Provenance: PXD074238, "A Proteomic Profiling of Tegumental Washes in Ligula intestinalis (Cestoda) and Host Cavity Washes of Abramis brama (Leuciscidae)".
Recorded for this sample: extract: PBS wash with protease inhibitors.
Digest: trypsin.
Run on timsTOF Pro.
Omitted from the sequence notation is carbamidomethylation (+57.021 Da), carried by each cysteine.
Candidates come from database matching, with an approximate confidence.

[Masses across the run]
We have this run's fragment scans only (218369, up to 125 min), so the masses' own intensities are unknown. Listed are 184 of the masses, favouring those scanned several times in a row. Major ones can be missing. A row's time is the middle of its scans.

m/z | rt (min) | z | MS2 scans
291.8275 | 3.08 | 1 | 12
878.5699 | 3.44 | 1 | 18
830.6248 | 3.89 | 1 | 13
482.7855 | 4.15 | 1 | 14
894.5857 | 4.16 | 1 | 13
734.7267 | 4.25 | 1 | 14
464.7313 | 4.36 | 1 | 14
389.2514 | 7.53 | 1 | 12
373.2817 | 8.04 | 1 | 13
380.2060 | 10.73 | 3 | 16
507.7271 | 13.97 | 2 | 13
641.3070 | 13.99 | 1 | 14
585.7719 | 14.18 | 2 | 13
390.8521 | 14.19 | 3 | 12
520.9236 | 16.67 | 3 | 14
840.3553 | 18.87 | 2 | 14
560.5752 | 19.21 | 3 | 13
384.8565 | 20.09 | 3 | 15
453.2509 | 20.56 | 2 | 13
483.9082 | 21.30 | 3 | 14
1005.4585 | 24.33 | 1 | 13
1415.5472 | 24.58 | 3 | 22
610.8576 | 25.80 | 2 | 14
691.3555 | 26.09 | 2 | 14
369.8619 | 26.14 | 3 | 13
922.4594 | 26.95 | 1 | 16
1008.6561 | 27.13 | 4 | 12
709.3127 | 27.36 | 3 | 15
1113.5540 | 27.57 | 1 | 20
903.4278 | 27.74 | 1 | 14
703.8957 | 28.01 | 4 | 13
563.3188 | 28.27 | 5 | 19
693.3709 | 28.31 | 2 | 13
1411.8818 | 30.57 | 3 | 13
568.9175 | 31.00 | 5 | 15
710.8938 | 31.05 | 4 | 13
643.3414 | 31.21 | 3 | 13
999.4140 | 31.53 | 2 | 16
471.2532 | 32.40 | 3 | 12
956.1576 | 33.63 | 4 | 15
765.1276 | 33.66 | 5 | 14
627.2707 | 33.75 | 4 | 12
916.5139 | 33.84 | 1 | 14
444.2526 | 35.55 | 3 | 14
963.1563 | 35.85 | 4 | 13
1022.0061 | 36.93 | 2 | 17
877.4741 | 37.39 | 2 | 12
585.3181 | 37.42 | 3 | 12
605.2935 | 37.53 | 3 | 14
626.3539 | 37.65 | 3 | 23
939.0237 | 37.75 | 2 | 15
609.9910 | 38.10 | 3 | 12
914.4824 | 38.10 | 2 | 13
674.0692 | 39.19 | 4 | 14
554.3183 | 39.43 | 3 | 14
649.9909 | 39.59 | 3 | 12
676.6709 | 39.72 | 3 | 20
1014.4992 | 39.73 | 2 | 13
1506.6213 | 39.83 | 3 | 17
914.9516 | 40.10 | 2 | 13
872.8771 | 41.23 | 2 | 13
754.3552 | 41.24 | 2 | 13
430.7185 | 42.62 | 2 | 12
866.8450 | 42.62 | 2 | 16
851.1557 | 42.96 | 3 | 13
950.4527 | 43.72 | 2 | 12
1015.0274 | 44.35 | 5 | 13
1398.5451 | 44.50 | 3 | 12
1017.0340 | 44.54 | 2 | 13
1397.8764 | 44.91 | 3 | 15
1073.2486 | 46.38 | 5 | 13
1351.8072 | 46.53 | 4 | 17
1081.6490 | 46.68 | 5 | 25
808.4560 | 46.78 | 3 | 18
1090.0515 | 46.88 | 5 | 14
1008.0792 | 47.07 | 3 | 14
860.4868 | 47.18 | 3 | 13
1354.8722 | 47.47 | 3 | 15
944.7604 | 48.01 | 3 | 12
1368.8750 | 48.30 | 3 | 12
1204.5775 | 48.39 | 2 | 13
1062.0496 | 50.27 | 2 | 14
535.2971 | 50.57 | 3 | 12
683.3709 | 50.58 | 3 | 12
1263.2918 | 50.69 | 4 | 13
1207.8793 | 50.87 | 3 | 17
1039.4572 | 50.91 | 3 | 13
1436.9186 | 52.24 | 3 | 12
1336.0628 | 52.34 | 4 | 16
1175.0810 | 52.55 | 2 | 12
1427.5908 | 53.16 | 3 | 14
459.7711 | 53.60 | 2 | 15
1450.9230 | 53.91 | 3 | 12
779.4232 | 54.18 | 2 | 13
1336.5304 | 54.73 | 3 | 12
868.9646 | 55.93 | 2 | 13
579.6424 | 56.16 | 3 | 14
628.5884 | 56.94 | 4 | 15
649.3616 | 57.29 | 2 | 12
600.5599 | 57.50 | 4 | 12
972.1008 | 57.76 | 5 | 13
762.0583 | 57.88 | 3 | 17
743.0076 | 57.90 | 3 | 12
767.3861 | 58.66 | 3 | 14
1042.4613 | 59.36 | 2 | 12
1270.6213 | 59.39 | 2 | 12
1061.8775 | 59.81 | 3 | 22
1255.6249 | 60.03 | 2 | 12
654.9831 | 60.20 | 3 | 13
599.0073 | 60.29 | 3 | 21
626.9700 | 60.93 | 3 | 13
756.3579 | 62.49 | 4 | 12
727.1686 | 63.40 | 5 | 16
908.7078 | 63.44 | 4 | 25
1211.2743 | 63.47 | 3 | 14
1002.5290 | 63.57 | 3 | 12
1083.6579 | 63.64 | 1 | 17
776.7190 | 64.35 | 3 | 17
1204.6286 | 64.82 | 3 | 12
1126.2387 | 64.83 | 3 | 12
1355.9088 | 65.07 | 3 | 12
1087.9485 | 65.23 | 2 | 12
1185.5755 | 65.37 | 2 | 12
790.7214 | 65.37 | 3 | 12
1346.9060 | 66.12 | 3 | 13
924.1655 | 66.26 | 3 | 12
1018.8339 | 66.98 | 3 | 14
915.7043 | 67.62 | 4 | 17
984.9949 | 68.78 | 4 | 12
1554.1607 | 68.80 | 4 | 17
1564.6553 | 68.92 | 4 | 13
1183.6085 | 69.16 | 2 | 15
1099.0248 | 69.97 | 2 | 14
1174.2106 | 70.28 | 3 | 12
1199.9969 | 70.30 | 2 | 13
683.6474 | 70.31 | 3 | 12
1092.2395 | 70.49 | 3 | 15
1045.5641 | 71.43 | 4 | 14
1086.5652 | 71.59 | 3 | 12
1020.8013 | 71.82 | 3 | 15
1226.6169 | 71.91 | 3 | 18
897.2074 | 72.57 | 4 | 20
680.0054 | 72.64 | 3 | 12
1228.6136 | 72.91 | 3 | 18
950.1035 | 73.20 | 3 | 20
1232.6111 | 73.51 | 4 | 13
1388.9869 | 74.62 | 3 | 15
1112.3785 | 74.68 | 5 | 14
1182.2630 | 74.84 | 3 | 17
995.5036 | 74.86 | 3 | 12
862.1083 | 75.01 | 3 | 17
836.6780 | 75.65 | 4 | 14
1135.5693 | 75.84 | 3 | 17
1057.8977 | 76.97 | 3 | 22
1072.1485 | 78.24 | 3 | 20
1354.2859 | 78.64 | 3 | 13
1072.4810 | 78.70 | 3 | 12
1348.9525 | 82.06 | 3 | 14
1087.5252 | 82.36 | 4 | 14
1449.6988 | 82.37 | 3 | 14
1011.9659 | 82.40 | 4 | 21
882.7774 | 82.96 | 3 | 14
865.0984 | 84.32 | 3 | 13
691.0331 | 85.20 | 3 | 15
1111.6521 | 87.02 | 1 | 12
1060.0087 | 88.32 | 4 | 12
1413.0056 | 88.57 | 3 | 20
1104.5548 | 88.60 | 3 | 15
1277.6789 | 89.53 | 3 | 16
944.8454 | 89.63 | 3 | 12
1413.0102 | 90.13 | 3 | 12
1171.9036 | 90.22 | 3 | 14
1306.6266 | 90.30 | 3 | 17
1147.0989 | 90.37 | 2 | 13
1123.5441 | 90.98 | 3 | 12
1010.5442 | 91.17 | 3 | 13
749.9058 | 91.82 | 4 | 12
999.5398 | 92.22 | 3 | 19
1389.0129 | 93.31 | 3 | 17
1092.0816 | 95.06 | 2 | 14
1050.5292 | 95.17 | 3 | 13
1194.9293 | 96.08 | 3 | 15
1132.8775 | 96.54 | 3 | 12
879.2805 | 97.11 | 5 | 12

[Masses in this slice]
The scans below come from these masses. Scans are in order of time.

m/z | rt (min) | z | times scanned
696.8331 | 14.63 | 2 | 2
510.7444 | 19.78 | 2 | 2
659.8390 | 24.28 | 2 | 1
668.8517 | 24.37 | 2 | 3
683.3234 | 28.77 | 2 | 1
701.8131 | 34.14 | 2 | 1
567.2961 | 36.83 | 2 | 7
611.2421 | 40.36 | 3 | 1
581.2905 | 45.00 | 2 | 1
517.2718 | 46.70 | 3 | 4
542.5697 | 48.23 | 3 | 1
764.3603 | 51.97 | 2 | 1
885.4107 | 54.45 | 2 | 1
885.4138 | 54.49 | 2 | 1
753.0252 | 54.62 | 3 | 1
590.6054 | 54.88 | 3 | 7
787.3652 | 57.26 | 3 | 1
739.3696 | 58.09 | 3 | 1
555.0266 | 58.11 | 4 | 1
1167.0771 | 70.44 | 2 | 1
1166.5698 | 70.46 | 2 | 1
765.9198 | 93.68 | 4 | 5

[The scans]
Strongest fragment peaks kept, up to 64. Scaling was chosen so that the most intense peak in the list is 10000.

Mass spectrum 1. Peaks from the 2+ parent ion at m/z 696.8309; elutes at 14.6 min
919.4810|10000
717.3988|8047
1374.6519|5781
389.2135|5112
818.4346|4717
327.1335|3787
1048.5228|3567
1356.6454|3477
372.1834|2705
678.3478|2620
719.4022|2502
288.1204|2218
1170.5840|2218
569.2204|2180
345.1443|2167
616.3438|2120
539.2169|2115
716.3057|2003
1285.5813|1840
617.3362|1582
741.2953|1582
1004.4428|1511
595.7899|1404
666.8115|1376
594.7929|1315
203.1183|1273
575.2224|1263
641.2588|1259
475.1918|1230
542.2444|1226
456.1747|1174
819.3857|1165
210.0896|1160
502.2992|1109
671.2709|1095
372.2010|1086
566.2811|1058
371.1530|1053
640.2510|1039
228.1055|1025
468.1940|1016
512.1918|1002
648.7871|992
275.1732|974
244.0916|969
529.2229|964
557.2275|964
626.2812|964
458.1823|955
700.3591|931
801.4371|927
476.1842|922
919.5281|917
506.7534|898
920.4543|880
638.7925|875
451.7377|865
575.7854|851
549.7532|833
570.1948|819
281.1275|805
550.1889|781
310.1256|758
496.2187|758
Ions assigned: {"275.1732": "y2", "389.2135": "y3", "502.2992": "y4", "616.3438": "y5", "717.3988": "y6", "818.4346": "y7", "919.4810": "y8", "1048.5228": "y9", "244.0916": "b3", "345.1443": "b4", "575.2224": "b6", "1004.4428": "b10", "372.1834": "y3-NH3", "700.3591": "y6-NH3", "451.7377": "y8-NH3 2+", "566.2811": "y10-H2O 2+", "594.7929": "y11-H2O 2+", "327.1335": "b4-H2O", "456.1747": "b5-H2O", "557.2275": "b6-H2O", "288.1204": "GTE internal"}
Matches:
1. ADGTETTTNLNQK [99%]

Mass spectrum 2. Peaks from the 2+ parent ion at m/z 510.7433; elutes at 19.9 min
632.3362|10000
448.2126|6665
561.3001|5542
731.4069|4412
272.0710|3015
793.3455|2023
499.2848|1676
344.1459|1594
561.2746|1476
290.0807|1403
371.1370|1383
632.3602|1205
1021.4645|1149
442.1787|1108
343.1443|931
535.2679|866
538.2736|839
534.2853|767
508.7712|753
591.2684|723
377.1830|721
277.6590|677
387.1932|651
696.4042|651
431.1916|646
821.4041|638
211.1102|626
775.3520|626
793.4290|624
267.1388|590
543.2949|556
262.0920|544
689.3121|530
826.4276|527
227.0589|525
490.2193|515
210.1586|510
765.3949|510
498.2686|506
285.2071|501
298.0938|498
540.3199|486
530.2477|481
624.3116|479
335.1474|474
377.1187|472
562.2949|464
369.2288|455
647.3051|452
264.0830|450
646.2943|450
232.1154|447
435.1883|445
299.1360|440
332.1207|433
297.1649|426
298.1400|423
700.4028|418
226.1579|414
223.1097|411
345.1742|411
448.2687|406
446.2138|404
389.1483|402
Ions assigned: {"377.1830": "y3", "448.2126": "y4", "561.3001": "y5", "632.3362": "y6", "731.4069": "y7", "446.2138": "y8 2+", "290.0807": "b2", "389.1483": "b3", "431.1916": "y4-NH3", "543.2949": "y5-H2O", "272.0710": "b2-H2O", "371.1370": "b3-H2O", "442.1787": "b4-H2O"}
Matches:
1. ECVAIASDR [98%]

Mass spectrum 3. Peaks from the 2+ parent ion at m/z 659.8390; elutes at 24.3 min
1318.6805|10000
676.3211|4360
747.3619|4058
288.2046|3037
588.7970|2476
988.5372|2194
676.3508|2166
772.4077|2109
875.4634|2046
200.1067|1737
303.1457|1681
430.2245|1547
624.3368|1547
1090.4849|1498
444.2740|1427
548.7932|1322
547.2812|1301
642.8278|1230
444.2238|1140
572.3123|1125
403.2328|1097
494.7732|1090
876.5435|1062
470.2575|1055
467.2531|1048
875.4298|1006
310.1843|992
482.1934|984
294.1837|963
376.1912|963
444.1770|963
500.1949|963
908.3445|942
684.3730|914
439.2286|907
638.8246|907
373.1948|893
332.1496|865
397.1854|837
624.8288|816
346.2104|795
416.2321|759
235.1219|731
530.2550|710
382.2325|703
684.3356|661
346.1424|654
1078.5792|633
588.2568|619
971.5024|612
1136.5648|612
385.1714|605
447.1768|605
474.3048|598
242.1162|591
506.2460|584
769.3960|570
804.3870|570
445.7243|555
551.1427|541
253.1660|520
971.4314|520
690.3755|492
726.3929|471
Ions assigned: {"288.2046": "y2", "403.2328": "y3", "547.2812": "y5", "676.3211": "y6", "747.3619": "y7", "875.4634": "y8", "988.5372": "y9", "494.7732": "y9 2+", "588.7970": "y11 2+", "200.1067": "b3", "444.2238": "b5", "572.3123": "b6", "772.4077": "b8", "530.2550": "y5-NH3", "971.5024": "y9-NH3", "416.2321": "a5", "1318.6805": "precursor"}
Matches:
1. AAGMLKAEGSDIR [99%]

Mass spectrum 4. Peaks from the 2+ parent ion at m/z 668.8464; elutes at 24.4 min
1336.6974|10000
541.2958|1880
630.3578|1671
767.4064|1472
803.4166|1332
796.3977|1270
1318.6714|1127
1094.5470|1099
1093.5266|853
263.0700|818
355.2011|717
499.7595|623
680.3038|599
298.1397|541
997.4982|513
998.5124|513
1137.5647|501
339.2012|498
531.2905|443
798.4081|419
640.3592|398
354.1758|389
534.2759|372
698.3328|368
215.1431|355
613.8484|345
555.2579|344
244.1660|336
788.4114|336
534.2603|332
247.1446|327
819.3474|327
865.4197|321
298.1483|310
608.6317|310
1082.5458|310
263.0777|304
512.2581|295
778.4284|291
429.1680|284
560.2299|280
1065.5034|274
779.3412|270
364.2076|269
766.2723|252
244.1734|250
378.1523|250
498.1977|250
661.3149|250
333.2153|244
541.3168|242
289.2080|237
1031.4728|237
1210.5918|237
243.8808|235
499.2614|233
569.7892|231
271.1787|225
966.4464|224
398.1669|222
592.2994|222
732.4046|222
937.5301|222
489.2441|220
Ions assigned: {"244.1660": "y2", "541.2958": "y5", "640.3592": "y6", "803.4166": "y7", "1137.5647": "y10", "534.2603": "b5", "796.3977": "b7", "1093.5266": "b10", "355.2011": "y3-H2O", "354.1758": "b4-NH3", "680.3038": "b6-NH3", "298.1397": "PAE internal", "498.1977": "GNYY internal"}
Matches:
1. KAGNYYVPAEPK [90%]

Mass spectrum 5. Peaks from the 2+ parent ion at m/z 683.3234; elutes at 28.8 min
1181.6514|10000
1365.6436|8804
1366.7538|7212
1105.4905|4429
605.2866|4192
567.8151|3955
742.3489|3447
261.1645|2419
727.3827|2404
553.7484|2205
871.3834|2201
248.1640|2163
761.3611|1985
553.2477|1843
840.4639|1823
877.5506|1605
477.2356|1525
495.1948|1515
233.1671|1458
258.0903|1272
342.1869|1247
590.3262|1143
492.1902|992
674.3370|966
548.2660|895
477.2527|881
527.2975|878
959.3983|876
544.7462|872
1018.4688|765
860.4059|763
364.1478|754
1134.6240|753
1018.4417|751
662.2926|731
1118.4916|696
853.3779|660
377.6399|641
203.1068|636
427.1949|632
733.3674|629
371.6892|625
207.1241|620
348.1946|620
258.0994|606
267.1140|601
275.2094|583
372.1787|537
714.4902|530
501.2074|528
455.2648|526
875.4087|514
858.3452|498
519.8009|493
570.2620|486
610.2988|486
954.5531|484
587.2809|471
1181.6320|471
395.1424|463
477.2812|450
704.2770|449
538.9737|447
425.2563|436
Ions assigned: {"248.1640": "y2", "548.2660": "y5", "605.2866": "y6", "742.3489": "y7", "871.3834": "y8", "1018.4688": "y9", "1105.4905": "y10", "553.2477": "y10 2+", "261.1645": "b2", "348.1946": "b3", "761.3611": "b6", "875.4087": "b8", "1118.4916": "b10", "587.2809": "y6-H2O", "853.3779": "y8-H2O", "427.1949": "y8-H2O 2+", "544.7462": "y10-NH3 2+", "477.2527": "b4-H2O", "372.1787": "b6-H2O 2+", "233.1671": "a2", "733.3674": "a6", "1365.6436": "precursor", "364.1478": "SFE internal", "477.2356": "ISFE internal", "501.2074": "SFEH internal", "553.7484": "y10 2+ isotope"}
Matches:
1. FISFEHGGQDTK [99%]
Likely interfering peptide: GKPMIIHLGGTSR [z=2] - y6 590.3262, y7 727.3827, y8 840.4639, y11 1181.6514

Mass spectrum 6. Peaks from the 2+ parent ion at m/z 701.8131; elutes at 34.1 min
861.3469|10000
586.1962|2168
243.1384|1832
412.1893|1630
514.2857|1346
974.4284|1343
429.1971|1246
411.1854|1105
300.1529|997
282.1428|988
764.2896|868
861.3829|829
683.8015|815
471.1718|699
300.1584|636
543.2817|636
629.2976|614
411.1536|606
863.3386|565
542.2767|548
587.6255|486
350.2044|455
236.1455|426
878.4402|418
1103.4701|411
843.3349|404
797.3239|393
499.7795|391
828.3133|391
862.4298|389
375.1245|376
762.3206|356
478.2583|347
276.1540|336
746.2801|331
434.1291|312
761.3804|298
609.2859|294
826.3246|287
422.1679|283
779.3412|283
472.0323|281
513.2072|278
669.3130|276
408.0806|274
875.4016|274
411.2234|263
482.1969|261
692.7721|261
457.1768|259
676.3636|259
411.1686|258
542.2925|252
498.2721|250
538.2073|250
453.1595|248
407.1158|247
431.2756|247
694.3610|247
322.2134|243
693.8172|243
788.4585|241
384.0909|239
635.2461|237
Ions assigned: {"276.1540": "y2", "635.2461": "y5", "764.2896": "y6", "861.3469": "y7", "974.4284": "y8", "1103.4701": "y9", "300.1529": "b3", "429.1971": "b4", "542.2767": "b5", "746.2801": "y6-H2O", "843.3349": "y7-H2O", "422.1679": "y7-H2O 2+", "282.1428": "b3-H2O", "411.1854": "b4-H2O", "514.2857": "a5", "471.1718": "PEDE internal", "586.1962": "PEDED internal"}
Matches:
1. EGLELPEDEDEK [99%]

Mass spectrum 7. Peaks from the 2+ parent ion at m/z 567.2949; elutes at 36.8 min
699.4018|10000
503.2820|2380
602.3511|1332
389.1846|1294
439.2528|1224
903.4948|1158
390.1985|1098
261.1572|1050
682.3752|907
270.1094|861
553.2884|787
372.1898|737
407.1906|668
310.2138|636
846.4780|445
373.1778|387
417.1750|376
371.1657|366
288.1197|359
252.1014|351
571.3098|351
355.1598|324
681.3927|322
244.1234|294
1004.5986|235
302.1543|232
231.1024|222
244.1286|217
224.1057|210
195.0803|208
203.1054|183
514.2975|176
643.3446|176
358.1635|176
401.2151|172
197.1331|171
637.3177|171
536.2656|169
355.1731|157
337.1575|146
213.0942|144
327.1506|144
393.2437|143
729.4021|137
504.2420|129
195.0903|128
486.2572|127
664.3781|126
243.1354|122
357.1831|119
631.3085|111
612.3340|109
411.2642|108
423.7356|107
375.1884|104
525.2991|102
Ions assigned: {"261.1572": "y2", "390.1985": "y3", "503.2820": "y4", "602.3511": "y5", "699.4018": "y6", "846.4780": "y7", "423.7356": "y7 2+", "903.4948": "y8", "288.1197": "b3", "631.3085": "b6", "244.1286": "y2-NH3", "372.1898": "y3-H2O", "486.2572": "y4-NH3", "681.3927": "y6-H2O", "682.3752": "y6-NH3", "270.1094": "b3-H2O", "417.1750": "b4-H2O", "203.1054": "a2", "243.1354": "IE internal", "310.2138": "PVI internal", "439.2528": "PVIE internal"}
Matches:
1. ETGFPVIENK [99%]

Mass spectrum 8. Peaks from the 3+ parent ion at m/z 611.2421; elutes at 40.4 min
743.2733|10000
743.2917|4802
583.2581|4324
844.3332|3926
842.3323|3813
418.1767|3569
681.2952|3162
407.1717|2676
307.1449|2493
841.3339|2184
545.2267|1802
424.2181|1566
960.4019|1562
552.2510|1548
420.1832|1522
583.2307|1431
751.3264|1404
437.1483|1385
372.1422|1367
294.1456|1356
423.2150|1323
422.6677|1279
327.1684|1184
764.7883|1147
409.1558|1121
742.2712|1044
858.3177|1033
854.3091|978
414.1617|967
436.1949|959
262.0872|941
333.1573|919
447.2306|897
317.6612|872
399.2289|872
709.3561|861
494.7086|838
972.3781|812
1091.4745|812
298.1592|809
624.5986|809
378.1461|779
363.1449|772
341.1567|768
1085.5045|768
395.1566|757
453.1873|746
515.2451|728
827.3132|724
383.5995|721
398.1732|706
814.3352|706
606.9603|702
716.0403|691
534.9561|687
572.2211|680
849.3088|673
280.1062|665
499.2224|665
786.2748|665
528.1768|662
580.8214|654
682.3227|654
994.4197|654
Ions assigned: {"307.1449": "y2", "583.2581": "y4", "743.2917": "y5", "372.1422": "y5 2+", "844.3332": "y6", "422.6677": "y6 2+", "423.2150": "b3", "552.2510": "b4", "681.2952": "b5", "341.1567": "b5 2+", "841.3339": "b6", "494.7086": "b7 2+", "545.2267": "b8 2+", "418.1767": "y3-H2O", "363.1449": "y5-H2O 2+", "827.3132": "y6-NH3", "414.1617": "y6-NH3 2+", "764.7883": "y11-H2O 2+", "858.3177": "y12-NH3 2+", "262.0872": "TC internal", "409.1558": "CFT internal", "437.1483": "ECF internal", "453.1873": "WHE internal"}
Matches:
1. VWHEECFTCFECK [99%]

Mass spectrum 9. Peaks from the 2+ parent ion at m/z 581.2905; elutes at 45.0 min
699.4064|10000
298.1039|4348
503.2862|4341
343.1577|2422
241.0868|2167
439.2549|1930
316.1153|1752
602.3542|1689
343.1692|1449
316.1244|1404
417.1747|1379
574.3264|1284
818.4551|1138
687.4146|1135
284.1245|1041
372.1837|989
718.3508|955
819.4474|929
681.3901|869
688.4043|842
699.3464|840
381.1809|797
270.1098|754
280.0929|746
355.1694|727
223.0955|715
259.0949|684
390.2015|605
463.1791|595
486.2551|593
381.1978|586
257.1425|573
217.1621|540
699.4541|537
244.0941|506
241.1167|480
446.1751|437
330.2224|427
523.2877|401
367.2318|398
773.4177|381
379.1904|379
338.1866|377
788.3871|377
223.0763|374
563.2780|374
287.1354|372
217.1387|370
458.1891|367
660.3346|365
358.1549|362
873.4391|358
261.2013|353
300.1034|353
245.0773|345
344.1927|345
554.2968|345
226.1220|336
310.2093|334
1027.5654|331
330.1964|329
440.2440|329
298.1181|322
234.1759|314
Against scan 7, this peptide measures about 27.99 Da heavier. Shared peaks include scan 7's y3, y4, y5 and y6. Shifted by that mass: that scan's b3 to 316.1153.
Ions assigned: {"390.2015": "y3", "503.2862": "y4", "602.3542": "y5", "699.4064": "y6", "259.0949": "b2", "316.1153": "b3", "463.1791": "b4", "486.2551": "y4-NH3", "681.3901": "y6-H2O", "241.0868": "b2-H2O", "298.1039": "b3-H2O", "244.0941": "EN internal", "439.2549": "PVIE internal"}
Matches:
1. [+27.9949]-ETGFPVIENK [90%]

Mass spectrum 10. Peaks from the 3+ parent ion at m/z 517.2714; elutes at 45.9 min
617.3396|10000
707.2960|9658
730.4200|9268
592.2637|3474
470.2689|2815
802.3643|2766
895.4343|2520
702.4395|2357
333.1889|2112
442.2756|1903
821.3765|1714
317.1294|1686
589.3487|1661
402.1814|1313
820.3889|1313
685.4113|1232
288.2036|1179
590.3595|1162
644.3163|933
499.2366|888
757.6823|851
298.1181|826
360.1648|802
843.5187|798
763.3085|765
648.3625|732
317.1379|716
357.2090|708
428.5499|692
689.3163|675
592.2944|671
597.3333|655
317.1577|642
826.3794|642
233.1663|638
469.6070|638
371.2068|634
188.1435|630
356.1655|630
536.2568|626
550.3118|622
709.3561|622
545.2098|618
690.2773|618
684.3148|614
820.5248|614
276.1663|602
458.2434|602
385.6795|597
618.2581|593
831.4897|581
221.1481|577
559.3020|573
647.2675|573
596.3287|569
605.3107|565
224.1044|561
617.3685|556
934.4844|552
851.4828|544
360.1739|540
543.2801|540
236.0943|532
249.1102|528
Ions assigned: {"276.1663": "y2", "333.1889": "y3", "592.2637": "y6", "707.2960": "y7", "820.3889": "y8", "371.2068": "b3", "470.2689": "b4", "617.3396": "b5", "730.4200": "b6", "843.5187": "b7", "690.2773": "y7-NH3", "802.3643": "y8-H2O", "402.1814": "y8-NH3 2+", "357.2090": "b6-NH3 2+", "543.2801": "b10-NH3 2+", "442.2756": "a4", "589.3487": "a5"}
Matches:
1. RDVVFLLDGSDGTR [99%]

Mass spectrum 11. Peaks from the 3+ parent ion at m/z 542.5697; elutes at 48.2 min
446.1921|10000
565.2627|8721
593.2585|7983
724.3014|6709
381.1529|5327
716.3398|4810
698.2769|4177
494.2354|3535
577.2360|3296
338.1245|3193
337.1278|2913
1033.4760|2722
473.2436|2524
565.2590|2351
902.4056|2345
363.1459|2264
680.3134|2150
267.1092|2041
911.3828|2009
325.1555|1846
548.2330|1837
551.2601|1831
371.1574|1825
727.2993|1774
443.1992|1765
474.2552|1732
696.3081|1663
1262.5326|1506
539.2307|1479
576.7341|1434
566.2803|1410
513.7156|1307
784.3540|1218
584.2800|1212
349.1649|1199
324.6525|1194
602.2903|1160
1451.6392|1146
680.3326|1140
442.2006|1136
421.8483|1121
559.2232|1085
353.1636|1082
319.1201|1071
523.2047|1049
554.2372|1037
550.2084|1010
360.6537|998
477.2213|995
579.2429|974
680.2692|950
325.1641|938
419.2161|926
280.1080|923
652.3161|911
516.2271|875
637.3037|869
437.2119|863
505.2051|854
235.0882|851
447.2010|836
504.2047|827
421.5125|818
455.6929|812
Ions assigned: {"473.2436": "y4", "602.2903": "y5", "716.3398": "y6", "902.4056": "y7", "1033.4760": "y8", "446.1921": "b4", "593.2585": "b5", "724.3014": "b6", "455.6929": "b7 2+", "577.2360": "b9 2+", "584.2800": "y5-H2O", "443.1992": "y7-NH3 2+", "371.1574": "b3-H2O", "504.2047": "b8-NH3 2+", "565.2627": "a5", "696.3081": "a6", "381.1529": "NEH internal", "437.2119": "EHLG internal", "494.2354": "NEHL internal", "579.2429": "FMWN internal"}
Matches:
1. HNHGFMWNEHLGF [99%]

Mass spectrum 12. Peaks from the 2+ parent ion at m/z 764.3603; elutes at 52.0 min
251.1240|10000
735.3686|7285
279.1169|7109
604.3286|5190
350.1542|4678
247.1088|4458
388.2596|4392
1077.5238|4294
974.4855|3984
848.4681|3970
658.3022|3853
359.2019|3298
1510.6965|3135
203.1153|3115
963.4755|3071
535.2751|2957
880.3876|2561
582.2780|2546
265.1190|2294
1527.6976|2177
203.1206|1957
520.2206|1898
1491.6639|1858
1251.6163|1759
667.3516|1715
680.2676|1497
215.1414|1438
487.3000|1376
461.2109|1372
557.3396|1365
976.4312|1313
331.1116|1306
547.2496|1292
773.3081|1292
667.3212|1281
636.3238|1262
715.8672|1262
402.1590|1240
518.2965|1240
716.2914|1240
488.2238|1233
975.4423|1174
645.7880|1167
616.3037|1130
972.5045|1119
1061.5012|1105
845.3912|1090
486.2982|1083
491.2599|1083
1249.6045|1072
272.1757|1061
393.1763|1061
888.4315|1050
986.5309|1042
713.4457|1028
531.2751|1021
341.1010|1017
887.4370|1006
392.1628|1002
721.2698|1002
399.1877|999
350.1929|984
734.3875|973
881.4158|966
Ions assigned: {"388.2596": "y3", "604.3286": "y5", "735.3686": "y6", "848.4681": "y7", "963.4755": "y8", "1077.5238": "y9", "1249.6045": "y11", "279.1169": "b2", "350.1542": "b3", "680.2676": "b6", "616.3037": "y11-H2O 2+", "251.1240": "a2", "402.1590": "ATND internal"}
Matches:
1. FMATNDLMSELQK [99%]

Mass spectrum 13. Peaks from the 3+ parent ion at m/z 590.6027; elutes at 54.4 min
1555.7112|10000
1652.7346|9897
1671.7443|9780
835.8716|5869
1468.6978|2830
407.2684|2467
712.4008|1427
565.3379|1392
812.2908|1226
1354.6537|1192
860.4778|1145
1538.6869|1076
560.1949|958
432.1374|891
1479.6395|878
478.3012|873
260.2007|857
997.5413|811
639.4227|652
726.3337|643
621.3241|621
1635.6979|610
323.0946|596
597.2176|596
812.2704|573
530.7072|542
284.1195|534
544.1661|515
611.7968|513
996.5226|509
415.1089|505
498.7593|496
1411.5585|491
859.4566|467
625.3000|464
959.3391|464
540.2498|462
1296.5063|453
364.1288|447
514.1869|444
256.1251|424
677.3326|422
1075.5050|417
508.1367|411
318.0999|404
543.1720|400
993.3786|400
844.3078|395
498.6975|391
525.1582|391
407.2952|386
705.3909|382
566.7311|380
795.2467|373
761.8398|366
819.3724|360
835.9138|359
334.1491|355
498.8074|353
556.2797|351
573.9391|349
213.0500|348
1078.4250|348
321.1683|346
Ions assigned: {"260.2007": "y2", "407.2684": "y3", "478.3012": "y4", "565.3379": "y5", "712.4008": "y6", "859.4566": "y7", "996.5226": "y8", "498.7593": "y8 2+", "556.2797": "y9 2+", "677.3326": "y11 2+", "1468.6978": "y12", "1555.7112": "y13", "835.8716": "y14 2+", "611.7968": "y10-NH3 2+", "726.3337": "y12-NH3 2+", "1538.6869": "y13-NH3", "1652.7346": "y14-H2O", "284.1195": "b3-H2O", "514.1869": "b5-NH3", "432.1374": "DSDN internal"}
Matches:
1. VDSDNQDHFFSAFLK [99%]

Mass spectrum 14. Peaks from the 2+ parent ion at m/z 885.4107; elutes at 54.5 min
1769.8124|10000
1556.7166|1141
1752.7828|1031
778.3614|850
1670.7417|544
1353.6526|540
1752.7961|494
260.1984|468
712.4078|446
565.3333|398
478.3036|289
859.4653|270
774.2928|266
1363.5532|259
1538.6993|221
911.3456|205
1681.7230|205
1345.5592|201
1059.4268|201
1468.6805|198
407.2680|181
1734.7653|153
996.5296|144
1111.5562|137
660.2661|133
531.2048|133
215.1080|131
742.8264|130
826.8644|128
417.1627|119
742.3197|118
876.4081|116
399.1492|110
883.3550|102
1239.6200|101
Same neutral mass as scan 13, at another charge and at about the same time. Shared peaks include that scan's y2, y3, y4, y5, y6, y7, y8 and y12.
Ions assigned: {"260.1984": "y2", "407.2680": "y3", "478.3036": "y4", "565.3333": "y5", "712.4078": "y6", "859.4653": "y7", "996.5296": "y8", "1111.5562": "y9", "1239.6200": "y10", "1353.6526": "y11", "1468.6805": "y12", "778.3614": "y13 2+", "1670.7417": "y14", "417.1627": "b4", "531.2048": "b5", "774.2928": "b7", "911.3456": "b8", "1363.5532": "b12", "1538.6993": "y13-NH3", "826.8644": "y14-H2O 2+", "399.1492": "b4-H2O", "1345.5592": "b12-H2O", "883.3550": "a8", "876.4081": "precursor-H2O 2+", "1769.8124": "precursor"}
Matches:
1. VDSDNQDHFFSAFLK [99%]

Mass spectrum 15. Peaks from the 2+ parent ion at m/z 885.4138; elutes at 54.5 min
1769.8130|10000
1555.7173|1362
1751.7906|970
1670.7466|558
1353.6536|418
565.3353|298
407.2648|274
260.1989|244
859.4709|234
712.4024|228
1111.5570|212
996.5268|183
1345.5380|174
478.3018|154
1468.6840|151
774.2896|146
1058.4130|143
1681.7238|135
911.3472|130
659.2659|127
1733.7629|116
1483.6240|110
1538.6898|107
The same precursor as scan 14 and at about the same time. Recurring here: that scan's y5, y6, y7, y8, y9, y11, y12 and y14.
Ions assigned: {"260.1989": "y2", "407.2648": "y3", "478.3018": "y4", "565.3353": "y5", "712.4024": "y6", "859.4709": "y7", "996.5268": "y8", "1111.5570": "y9", "1353.6536": "y11", "1468.6840": "y12", "1555.7173": "y13", "1670.7466": "y14", "659.2659": "b6", "774.2896": "b7", "911.3472": "b8", "1058.4130": "b9", "1538.6898": "y13-NH3", "1345.5380": "b12-H2O", "1769.8130": "precursor"}
Matches:
1. VDSDNQDHFFSAFLK [99%]

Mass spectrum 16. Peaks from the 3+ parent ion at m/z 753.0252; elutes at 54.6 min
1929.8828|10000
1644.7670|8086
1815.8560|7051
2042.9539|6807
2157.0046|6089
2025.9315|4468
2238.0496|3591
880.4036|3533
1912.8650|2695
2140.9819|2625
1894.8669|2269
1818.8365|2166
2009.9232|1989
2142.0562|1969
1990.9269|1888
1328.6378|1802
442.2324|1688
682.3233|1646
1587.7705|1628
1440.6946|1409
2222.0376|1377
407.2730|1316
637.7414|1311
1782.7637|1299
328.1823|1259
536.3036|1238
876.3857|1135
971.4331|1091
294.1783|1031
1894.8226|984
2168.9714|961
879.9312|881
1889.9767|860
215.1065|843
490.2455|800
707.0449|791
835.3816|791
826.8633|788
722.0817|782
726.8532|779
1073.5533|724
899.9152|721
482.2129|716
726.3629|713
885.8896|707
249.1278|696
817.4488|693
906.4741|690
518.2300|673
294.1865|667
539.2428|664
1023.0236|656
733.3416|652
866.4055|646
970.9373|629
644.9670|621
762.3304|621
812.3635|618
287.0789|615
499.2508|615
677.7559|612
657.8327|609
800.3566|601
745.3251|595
Ions assigned: no assignments
Matches: no reliable match

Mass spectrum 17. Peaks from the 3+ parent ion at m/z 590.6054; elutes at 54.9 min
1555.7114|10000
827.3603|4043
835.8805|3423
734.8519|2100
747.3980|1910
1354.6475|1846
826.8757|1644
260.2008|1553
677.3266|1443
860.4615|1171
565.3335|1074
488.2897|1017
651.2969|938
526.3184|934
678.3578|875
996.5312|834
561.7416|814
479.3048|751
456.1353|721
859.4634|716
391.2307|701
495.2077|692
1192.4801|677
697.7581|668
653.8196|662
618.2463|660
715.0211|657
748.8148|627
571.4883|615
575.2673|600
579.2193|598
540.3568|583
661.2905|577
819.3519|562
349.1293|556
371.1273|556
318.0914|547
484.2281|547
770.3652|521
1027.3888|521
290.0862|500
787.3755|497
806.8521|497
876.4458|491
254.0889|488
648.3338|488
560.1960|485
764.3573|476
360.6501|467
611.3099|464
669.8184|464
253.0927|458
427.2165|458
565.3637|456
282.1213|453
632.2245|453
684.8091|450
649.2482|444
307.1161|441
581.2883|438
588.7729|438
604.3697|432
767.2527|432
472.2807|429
The same precursor as scan 13 and at about the same time. Recurring here: that scan's y2, y5, y7, y8, y11 2+, y13 and y14 2+.
Ions assigned: {"260.2008": "y2", "565.3335": "y5", "859.4634": "y7", "996.5312": "y8", "677.3266": "y11 2+", "734.8519": "y12 2+", "1555.7114": "y13", "835.8805": "y14 2+", "611.3099": "y10-H2O 2+", "826.8757": "y14-H2O 2+", "827.3603": "y14-NH3 2+", "253.0927": "DH internal", "318.0914": "DSD internal"}
Matches:
1. VDSDNQDHFFSAFLK [99%]

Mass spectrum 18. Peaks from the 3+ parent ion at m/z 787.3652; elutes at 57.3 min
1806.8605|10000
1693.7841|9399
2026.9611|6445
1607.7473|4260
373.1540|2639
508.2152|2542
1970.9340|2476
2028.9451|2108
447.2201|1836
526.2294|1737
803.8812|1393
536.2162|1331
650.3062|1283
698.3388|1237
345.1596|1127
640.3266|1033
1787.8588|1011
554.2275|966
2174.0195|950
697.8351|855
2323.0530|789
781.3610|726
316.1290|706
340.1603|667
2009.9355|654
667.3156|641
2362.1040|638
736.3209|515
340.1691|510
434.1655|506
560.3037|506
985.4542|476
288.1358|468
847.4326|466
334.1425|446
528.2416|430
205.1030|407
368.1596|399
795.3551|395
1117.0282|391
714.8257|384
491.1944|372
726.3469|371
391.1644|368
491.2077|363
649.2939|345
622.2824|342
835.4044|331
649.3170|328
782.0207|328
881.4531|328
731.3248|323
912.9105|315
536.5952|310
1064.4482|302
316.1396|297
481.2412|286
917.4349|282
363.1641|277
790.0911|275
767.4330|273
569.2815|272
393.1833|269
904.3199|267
Ions assigned: {"447.2201": "y4", "560.3037": "y5", "640.3266": "y10 2+", "697.8351": "y11 2+", "803.8812": "y13 2+", "1693.7841": "y14", "1806.8605": "y15", "985.4542": "y16 2+", "2026.9611": "y17", "2174.0195": "y18", "334.1425": "b3", "391.1644": "b4", "554.2275": "b5", "667.3156": "b6", "795.3551": "y13-NH3 2+", "2009.9355": "y17-NH3", "316.1290": "b3-H2O", "373.1540": "b4-H2O", "536.2162": "b5-H2O", "649.2939": "b6-H2O", "736.3209": "b7-H2O", "363.1641": "a4", "526.2294": "a5", "781.3610": "precursor-H2O 3+", "368.1596": "FGY internal", "698.3388": "y11 2+ isotope"}
Matches:
1. EGFGYLSPDDRTEFWLGNEK [99%]

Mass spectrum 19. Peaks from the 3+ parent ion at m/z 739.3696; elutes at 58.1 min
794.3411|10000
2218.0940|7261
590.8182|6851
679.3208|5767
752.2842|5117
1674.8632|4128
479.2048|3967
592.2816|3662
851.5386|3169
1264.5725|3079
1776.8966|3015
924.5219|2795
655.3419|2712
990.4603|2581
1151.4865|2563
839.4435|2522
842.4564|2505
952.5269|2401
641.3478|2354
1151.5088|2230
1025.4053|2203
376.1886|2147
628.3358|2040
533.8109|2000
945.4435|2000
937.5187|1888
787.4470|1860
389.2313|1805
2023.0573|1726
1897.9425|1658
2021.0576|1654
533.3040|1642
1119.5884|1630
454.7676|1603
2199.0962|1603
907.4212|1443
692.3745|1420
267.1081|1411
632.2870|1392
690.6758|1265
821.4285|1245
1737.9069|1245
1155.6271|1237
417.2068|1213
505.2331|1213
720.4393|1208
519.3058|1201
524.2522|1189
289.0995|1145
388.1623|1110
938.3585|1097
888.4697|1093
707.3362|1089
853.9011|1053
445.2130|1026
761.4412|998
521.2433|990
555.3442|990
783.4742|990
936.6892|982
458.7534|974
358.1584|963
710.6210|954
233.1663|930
Ions assigned: {"479.2048": "y4", "592.2816": "y5", "679.3208": "y6", "794.3411": "y7", "907.4212": "y8", "1151.5088": "y10", "1264.5725": "y11", "267.1081": "b2", "692.3745": "b6", "952.5269": "b8", "533.3040": "b9 2+", "590.8182": "b10 2+", "655.3419": "b11 2+", "1737.9069": "b15", "1897.9425": "b16", "445.2130": "y8-H2O 2+", "787.4470": "b7-H2O", "358.1584": "IDE internal", "376.1886": "FID internal", "533.8109": "b9 2+ isotope"}
Matches:
1. EHKPSIIFIDEIDSLCGSR [99%]

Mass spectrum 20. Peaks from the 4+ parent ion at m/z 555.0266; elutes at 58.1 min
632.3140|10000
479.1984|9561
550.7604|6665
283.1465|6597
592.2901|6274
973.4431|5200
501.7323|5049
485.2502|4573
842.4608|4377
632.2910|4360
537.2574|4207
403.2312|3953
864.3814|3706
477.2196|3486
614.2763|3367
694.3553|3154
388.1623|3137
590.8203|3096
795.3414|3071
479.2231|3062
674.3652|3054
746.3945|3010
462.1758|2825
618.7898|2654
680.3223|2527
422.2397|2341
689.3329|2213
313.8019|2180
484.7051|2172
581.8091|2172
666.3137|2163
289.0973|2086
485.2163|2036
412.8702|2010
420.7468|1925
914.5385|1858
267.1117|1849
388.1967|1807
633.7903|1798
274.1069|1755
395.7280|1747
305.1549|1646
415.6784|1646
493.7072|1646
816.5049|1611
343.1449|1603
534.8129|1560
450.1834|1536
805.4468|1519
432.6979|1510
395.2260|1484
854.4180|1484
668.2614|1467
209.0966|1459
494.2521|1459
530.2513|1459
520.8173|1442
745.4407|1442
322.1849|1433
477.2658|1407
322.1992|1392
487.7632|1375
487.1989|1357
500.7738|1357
Ions assigned: {"479.1984": "y4", "592.2901": "y5", "267.1117": "b2", "805.4468": "b7", "403.2312": "b7 2+", "590.8203": "b10 2+", "462.1758": "y4-NH3", "854.4180": "y15-NH3 2+", "674.3652": "b6-H2O", "581.8091": "b10-H2O 2+"}
Matches:
1. EHKPSIIFIDEIDSLCGSR at M+1 [65%]

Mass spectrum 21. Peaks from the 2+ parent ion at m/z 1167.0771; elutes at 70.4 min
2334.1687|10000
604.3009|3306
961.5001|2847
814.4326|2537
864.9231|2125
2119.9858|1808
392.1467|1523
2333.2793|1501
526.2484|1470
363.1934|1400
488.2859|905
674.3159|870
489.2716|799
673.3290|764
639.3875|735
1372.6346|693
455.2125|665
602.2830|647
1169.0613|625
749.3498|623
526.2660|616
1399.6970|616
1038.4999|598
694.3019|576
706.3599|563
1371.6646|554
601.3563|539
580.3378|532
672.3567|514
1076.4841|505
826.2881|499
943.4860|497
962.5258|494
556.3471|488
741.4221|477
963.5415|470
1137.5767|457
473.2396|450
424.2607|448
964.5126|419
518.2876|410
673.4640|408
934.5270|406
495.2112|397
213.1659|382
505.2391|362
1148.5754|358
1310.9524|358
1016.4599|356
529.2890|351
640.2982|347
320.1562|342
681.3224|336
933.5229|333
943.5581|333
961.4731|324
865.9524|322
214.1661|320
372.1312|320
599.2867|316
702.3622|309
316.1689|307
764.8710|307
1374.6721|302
Ions assigned: {"363.1934": "y3", "526.2484": "y4", "673.3290": "y5", "602.2830": "y10 2+", "1371.6646": "y12", "864.9231": "y15 2+", "2119.9858": "y18", "489.2716": "b4", "604.3009": "b5", "814.4326": "b7", "961.5001": "b8", "943.4860": "b8-H2O", "316.1689": "FPA internal", "392.1467": "FED internal", "455.2125": "EDPL internal", "473.2396": "DPLF internal"}
Matches:
1. VLFEDPLFPAQDSSLFYSEK at M+1 [90%]

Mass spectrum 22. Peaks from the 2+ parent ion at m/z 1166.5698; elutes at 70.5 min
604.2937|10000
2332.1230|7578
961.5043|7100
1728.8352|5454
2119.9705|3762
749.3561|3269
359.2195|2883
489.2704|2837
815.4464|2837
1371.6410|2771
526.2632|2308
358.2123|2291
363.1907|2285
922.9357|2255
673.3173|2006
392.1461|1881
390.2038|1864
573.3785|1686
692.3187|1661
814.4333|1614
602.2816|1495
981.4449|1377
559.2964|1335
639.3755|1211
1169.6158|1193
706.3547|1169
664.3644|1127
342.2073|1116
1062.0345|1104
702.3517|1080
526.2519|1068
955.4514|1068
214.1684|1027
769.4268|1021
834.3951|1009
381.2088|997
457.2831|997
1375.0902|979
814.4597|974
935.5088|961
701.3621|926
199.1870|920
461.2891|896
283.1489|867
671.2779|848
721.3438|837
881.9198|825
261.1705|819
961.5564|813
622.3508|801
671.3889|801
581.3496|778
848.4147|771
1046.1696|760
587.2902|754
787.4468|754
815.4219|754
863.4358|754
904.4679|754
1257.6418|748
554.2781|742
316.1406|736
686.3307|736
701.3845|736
Ions assigned: {"363.1907": "y3", "526.2519": "y4", "673.3173": "y5", "602.2816": "y10 2+", "1371.6410": "y12", "686.3307": "y12 2+", "1728.8352": "y15", "2119.9705": "y18", "489.2704": "b4", "604.2937": "b5", "701.3621": "b6", "814.4333": "b7", "961.5043": "b8", "1257.6418": "b11", "2332.1230": "precursor", "358.2123": "PLF internal", "390.2038": "LFE internal", "392.1461": "FED internal"}
Matches:
1. VLFEDPLFPAQDSSLFYSEK [99%]

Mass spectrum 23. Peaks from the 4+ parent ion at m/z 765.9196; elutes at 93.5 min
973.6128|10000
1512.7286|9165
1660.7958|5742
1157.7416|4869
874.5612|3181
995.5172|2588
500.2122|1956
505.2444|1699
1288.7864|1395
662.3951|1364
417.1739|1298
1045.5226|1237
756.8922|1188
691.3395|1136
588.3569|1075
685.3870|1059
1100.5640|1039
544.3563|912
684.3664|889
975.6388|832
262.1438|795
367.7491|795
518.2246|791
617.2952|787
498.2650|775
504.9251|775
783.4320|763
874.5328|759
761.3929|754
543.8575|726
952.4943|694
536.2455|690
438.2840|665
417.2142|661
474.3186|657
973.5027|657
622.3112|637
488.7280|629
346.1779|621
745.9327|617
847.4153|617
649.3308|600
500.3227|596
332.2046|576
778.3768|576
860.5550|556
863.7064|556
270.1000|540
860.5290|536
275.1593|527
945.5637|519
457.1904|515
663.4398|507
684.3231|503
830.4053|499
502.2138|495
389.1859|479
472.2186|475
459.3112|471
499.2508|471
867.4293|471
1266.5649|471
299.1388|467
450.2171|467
Ions assigned: no assignments
Matches: unassigned

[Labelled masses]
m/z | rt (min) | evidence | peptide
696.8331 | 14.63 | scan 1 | ADGTETTTNLNQK
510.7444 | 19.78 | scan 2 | ECVAIASDR
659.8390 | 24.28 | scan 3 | AAGMLKAEGSDIR
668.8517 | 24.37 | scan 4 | KAGNYYVPAEPK
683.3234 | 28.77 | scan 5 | FISFEHGGQDTK
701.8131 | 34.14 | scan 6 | EGLELPEDEDEK
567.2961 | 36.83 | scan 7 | ETGFPVIENK
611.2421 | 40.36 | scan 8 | VWHEECFTCFECK
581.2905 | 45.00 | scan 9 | [+27.9949]-ETGFPVIENK
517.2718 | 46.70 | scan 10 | RDVVFLLDGSDGTR
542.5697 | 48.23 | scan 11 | HNHGFMWNEHLGF
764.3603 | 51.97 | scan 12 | FMATNDLMSELQK
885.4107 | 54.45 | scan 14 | VDSDNQDHFFSAFLK
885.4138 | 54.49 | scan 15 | VDSDNQDHFFSAFLK
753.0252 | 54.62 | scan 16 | unknown
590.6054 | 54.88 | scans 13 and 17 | VDSDNQDHFFSAFLK
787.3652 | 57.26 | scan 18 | EGFGYLSPDDRTEFWLGNEK
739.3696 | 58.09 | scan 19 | EHKPSIIFIDEIDSLCGSR
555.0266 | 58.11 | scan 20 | EHKPSIIFIDEIDSLCGSR at M+1 (uncertain)
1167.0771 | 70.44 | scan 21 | VLFEDPLFPAQDSSLFYSEK at M+1
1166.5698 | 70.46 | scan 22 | VLFEDPLFPAQDSSLFYSEK
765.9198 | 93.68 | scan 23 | unknown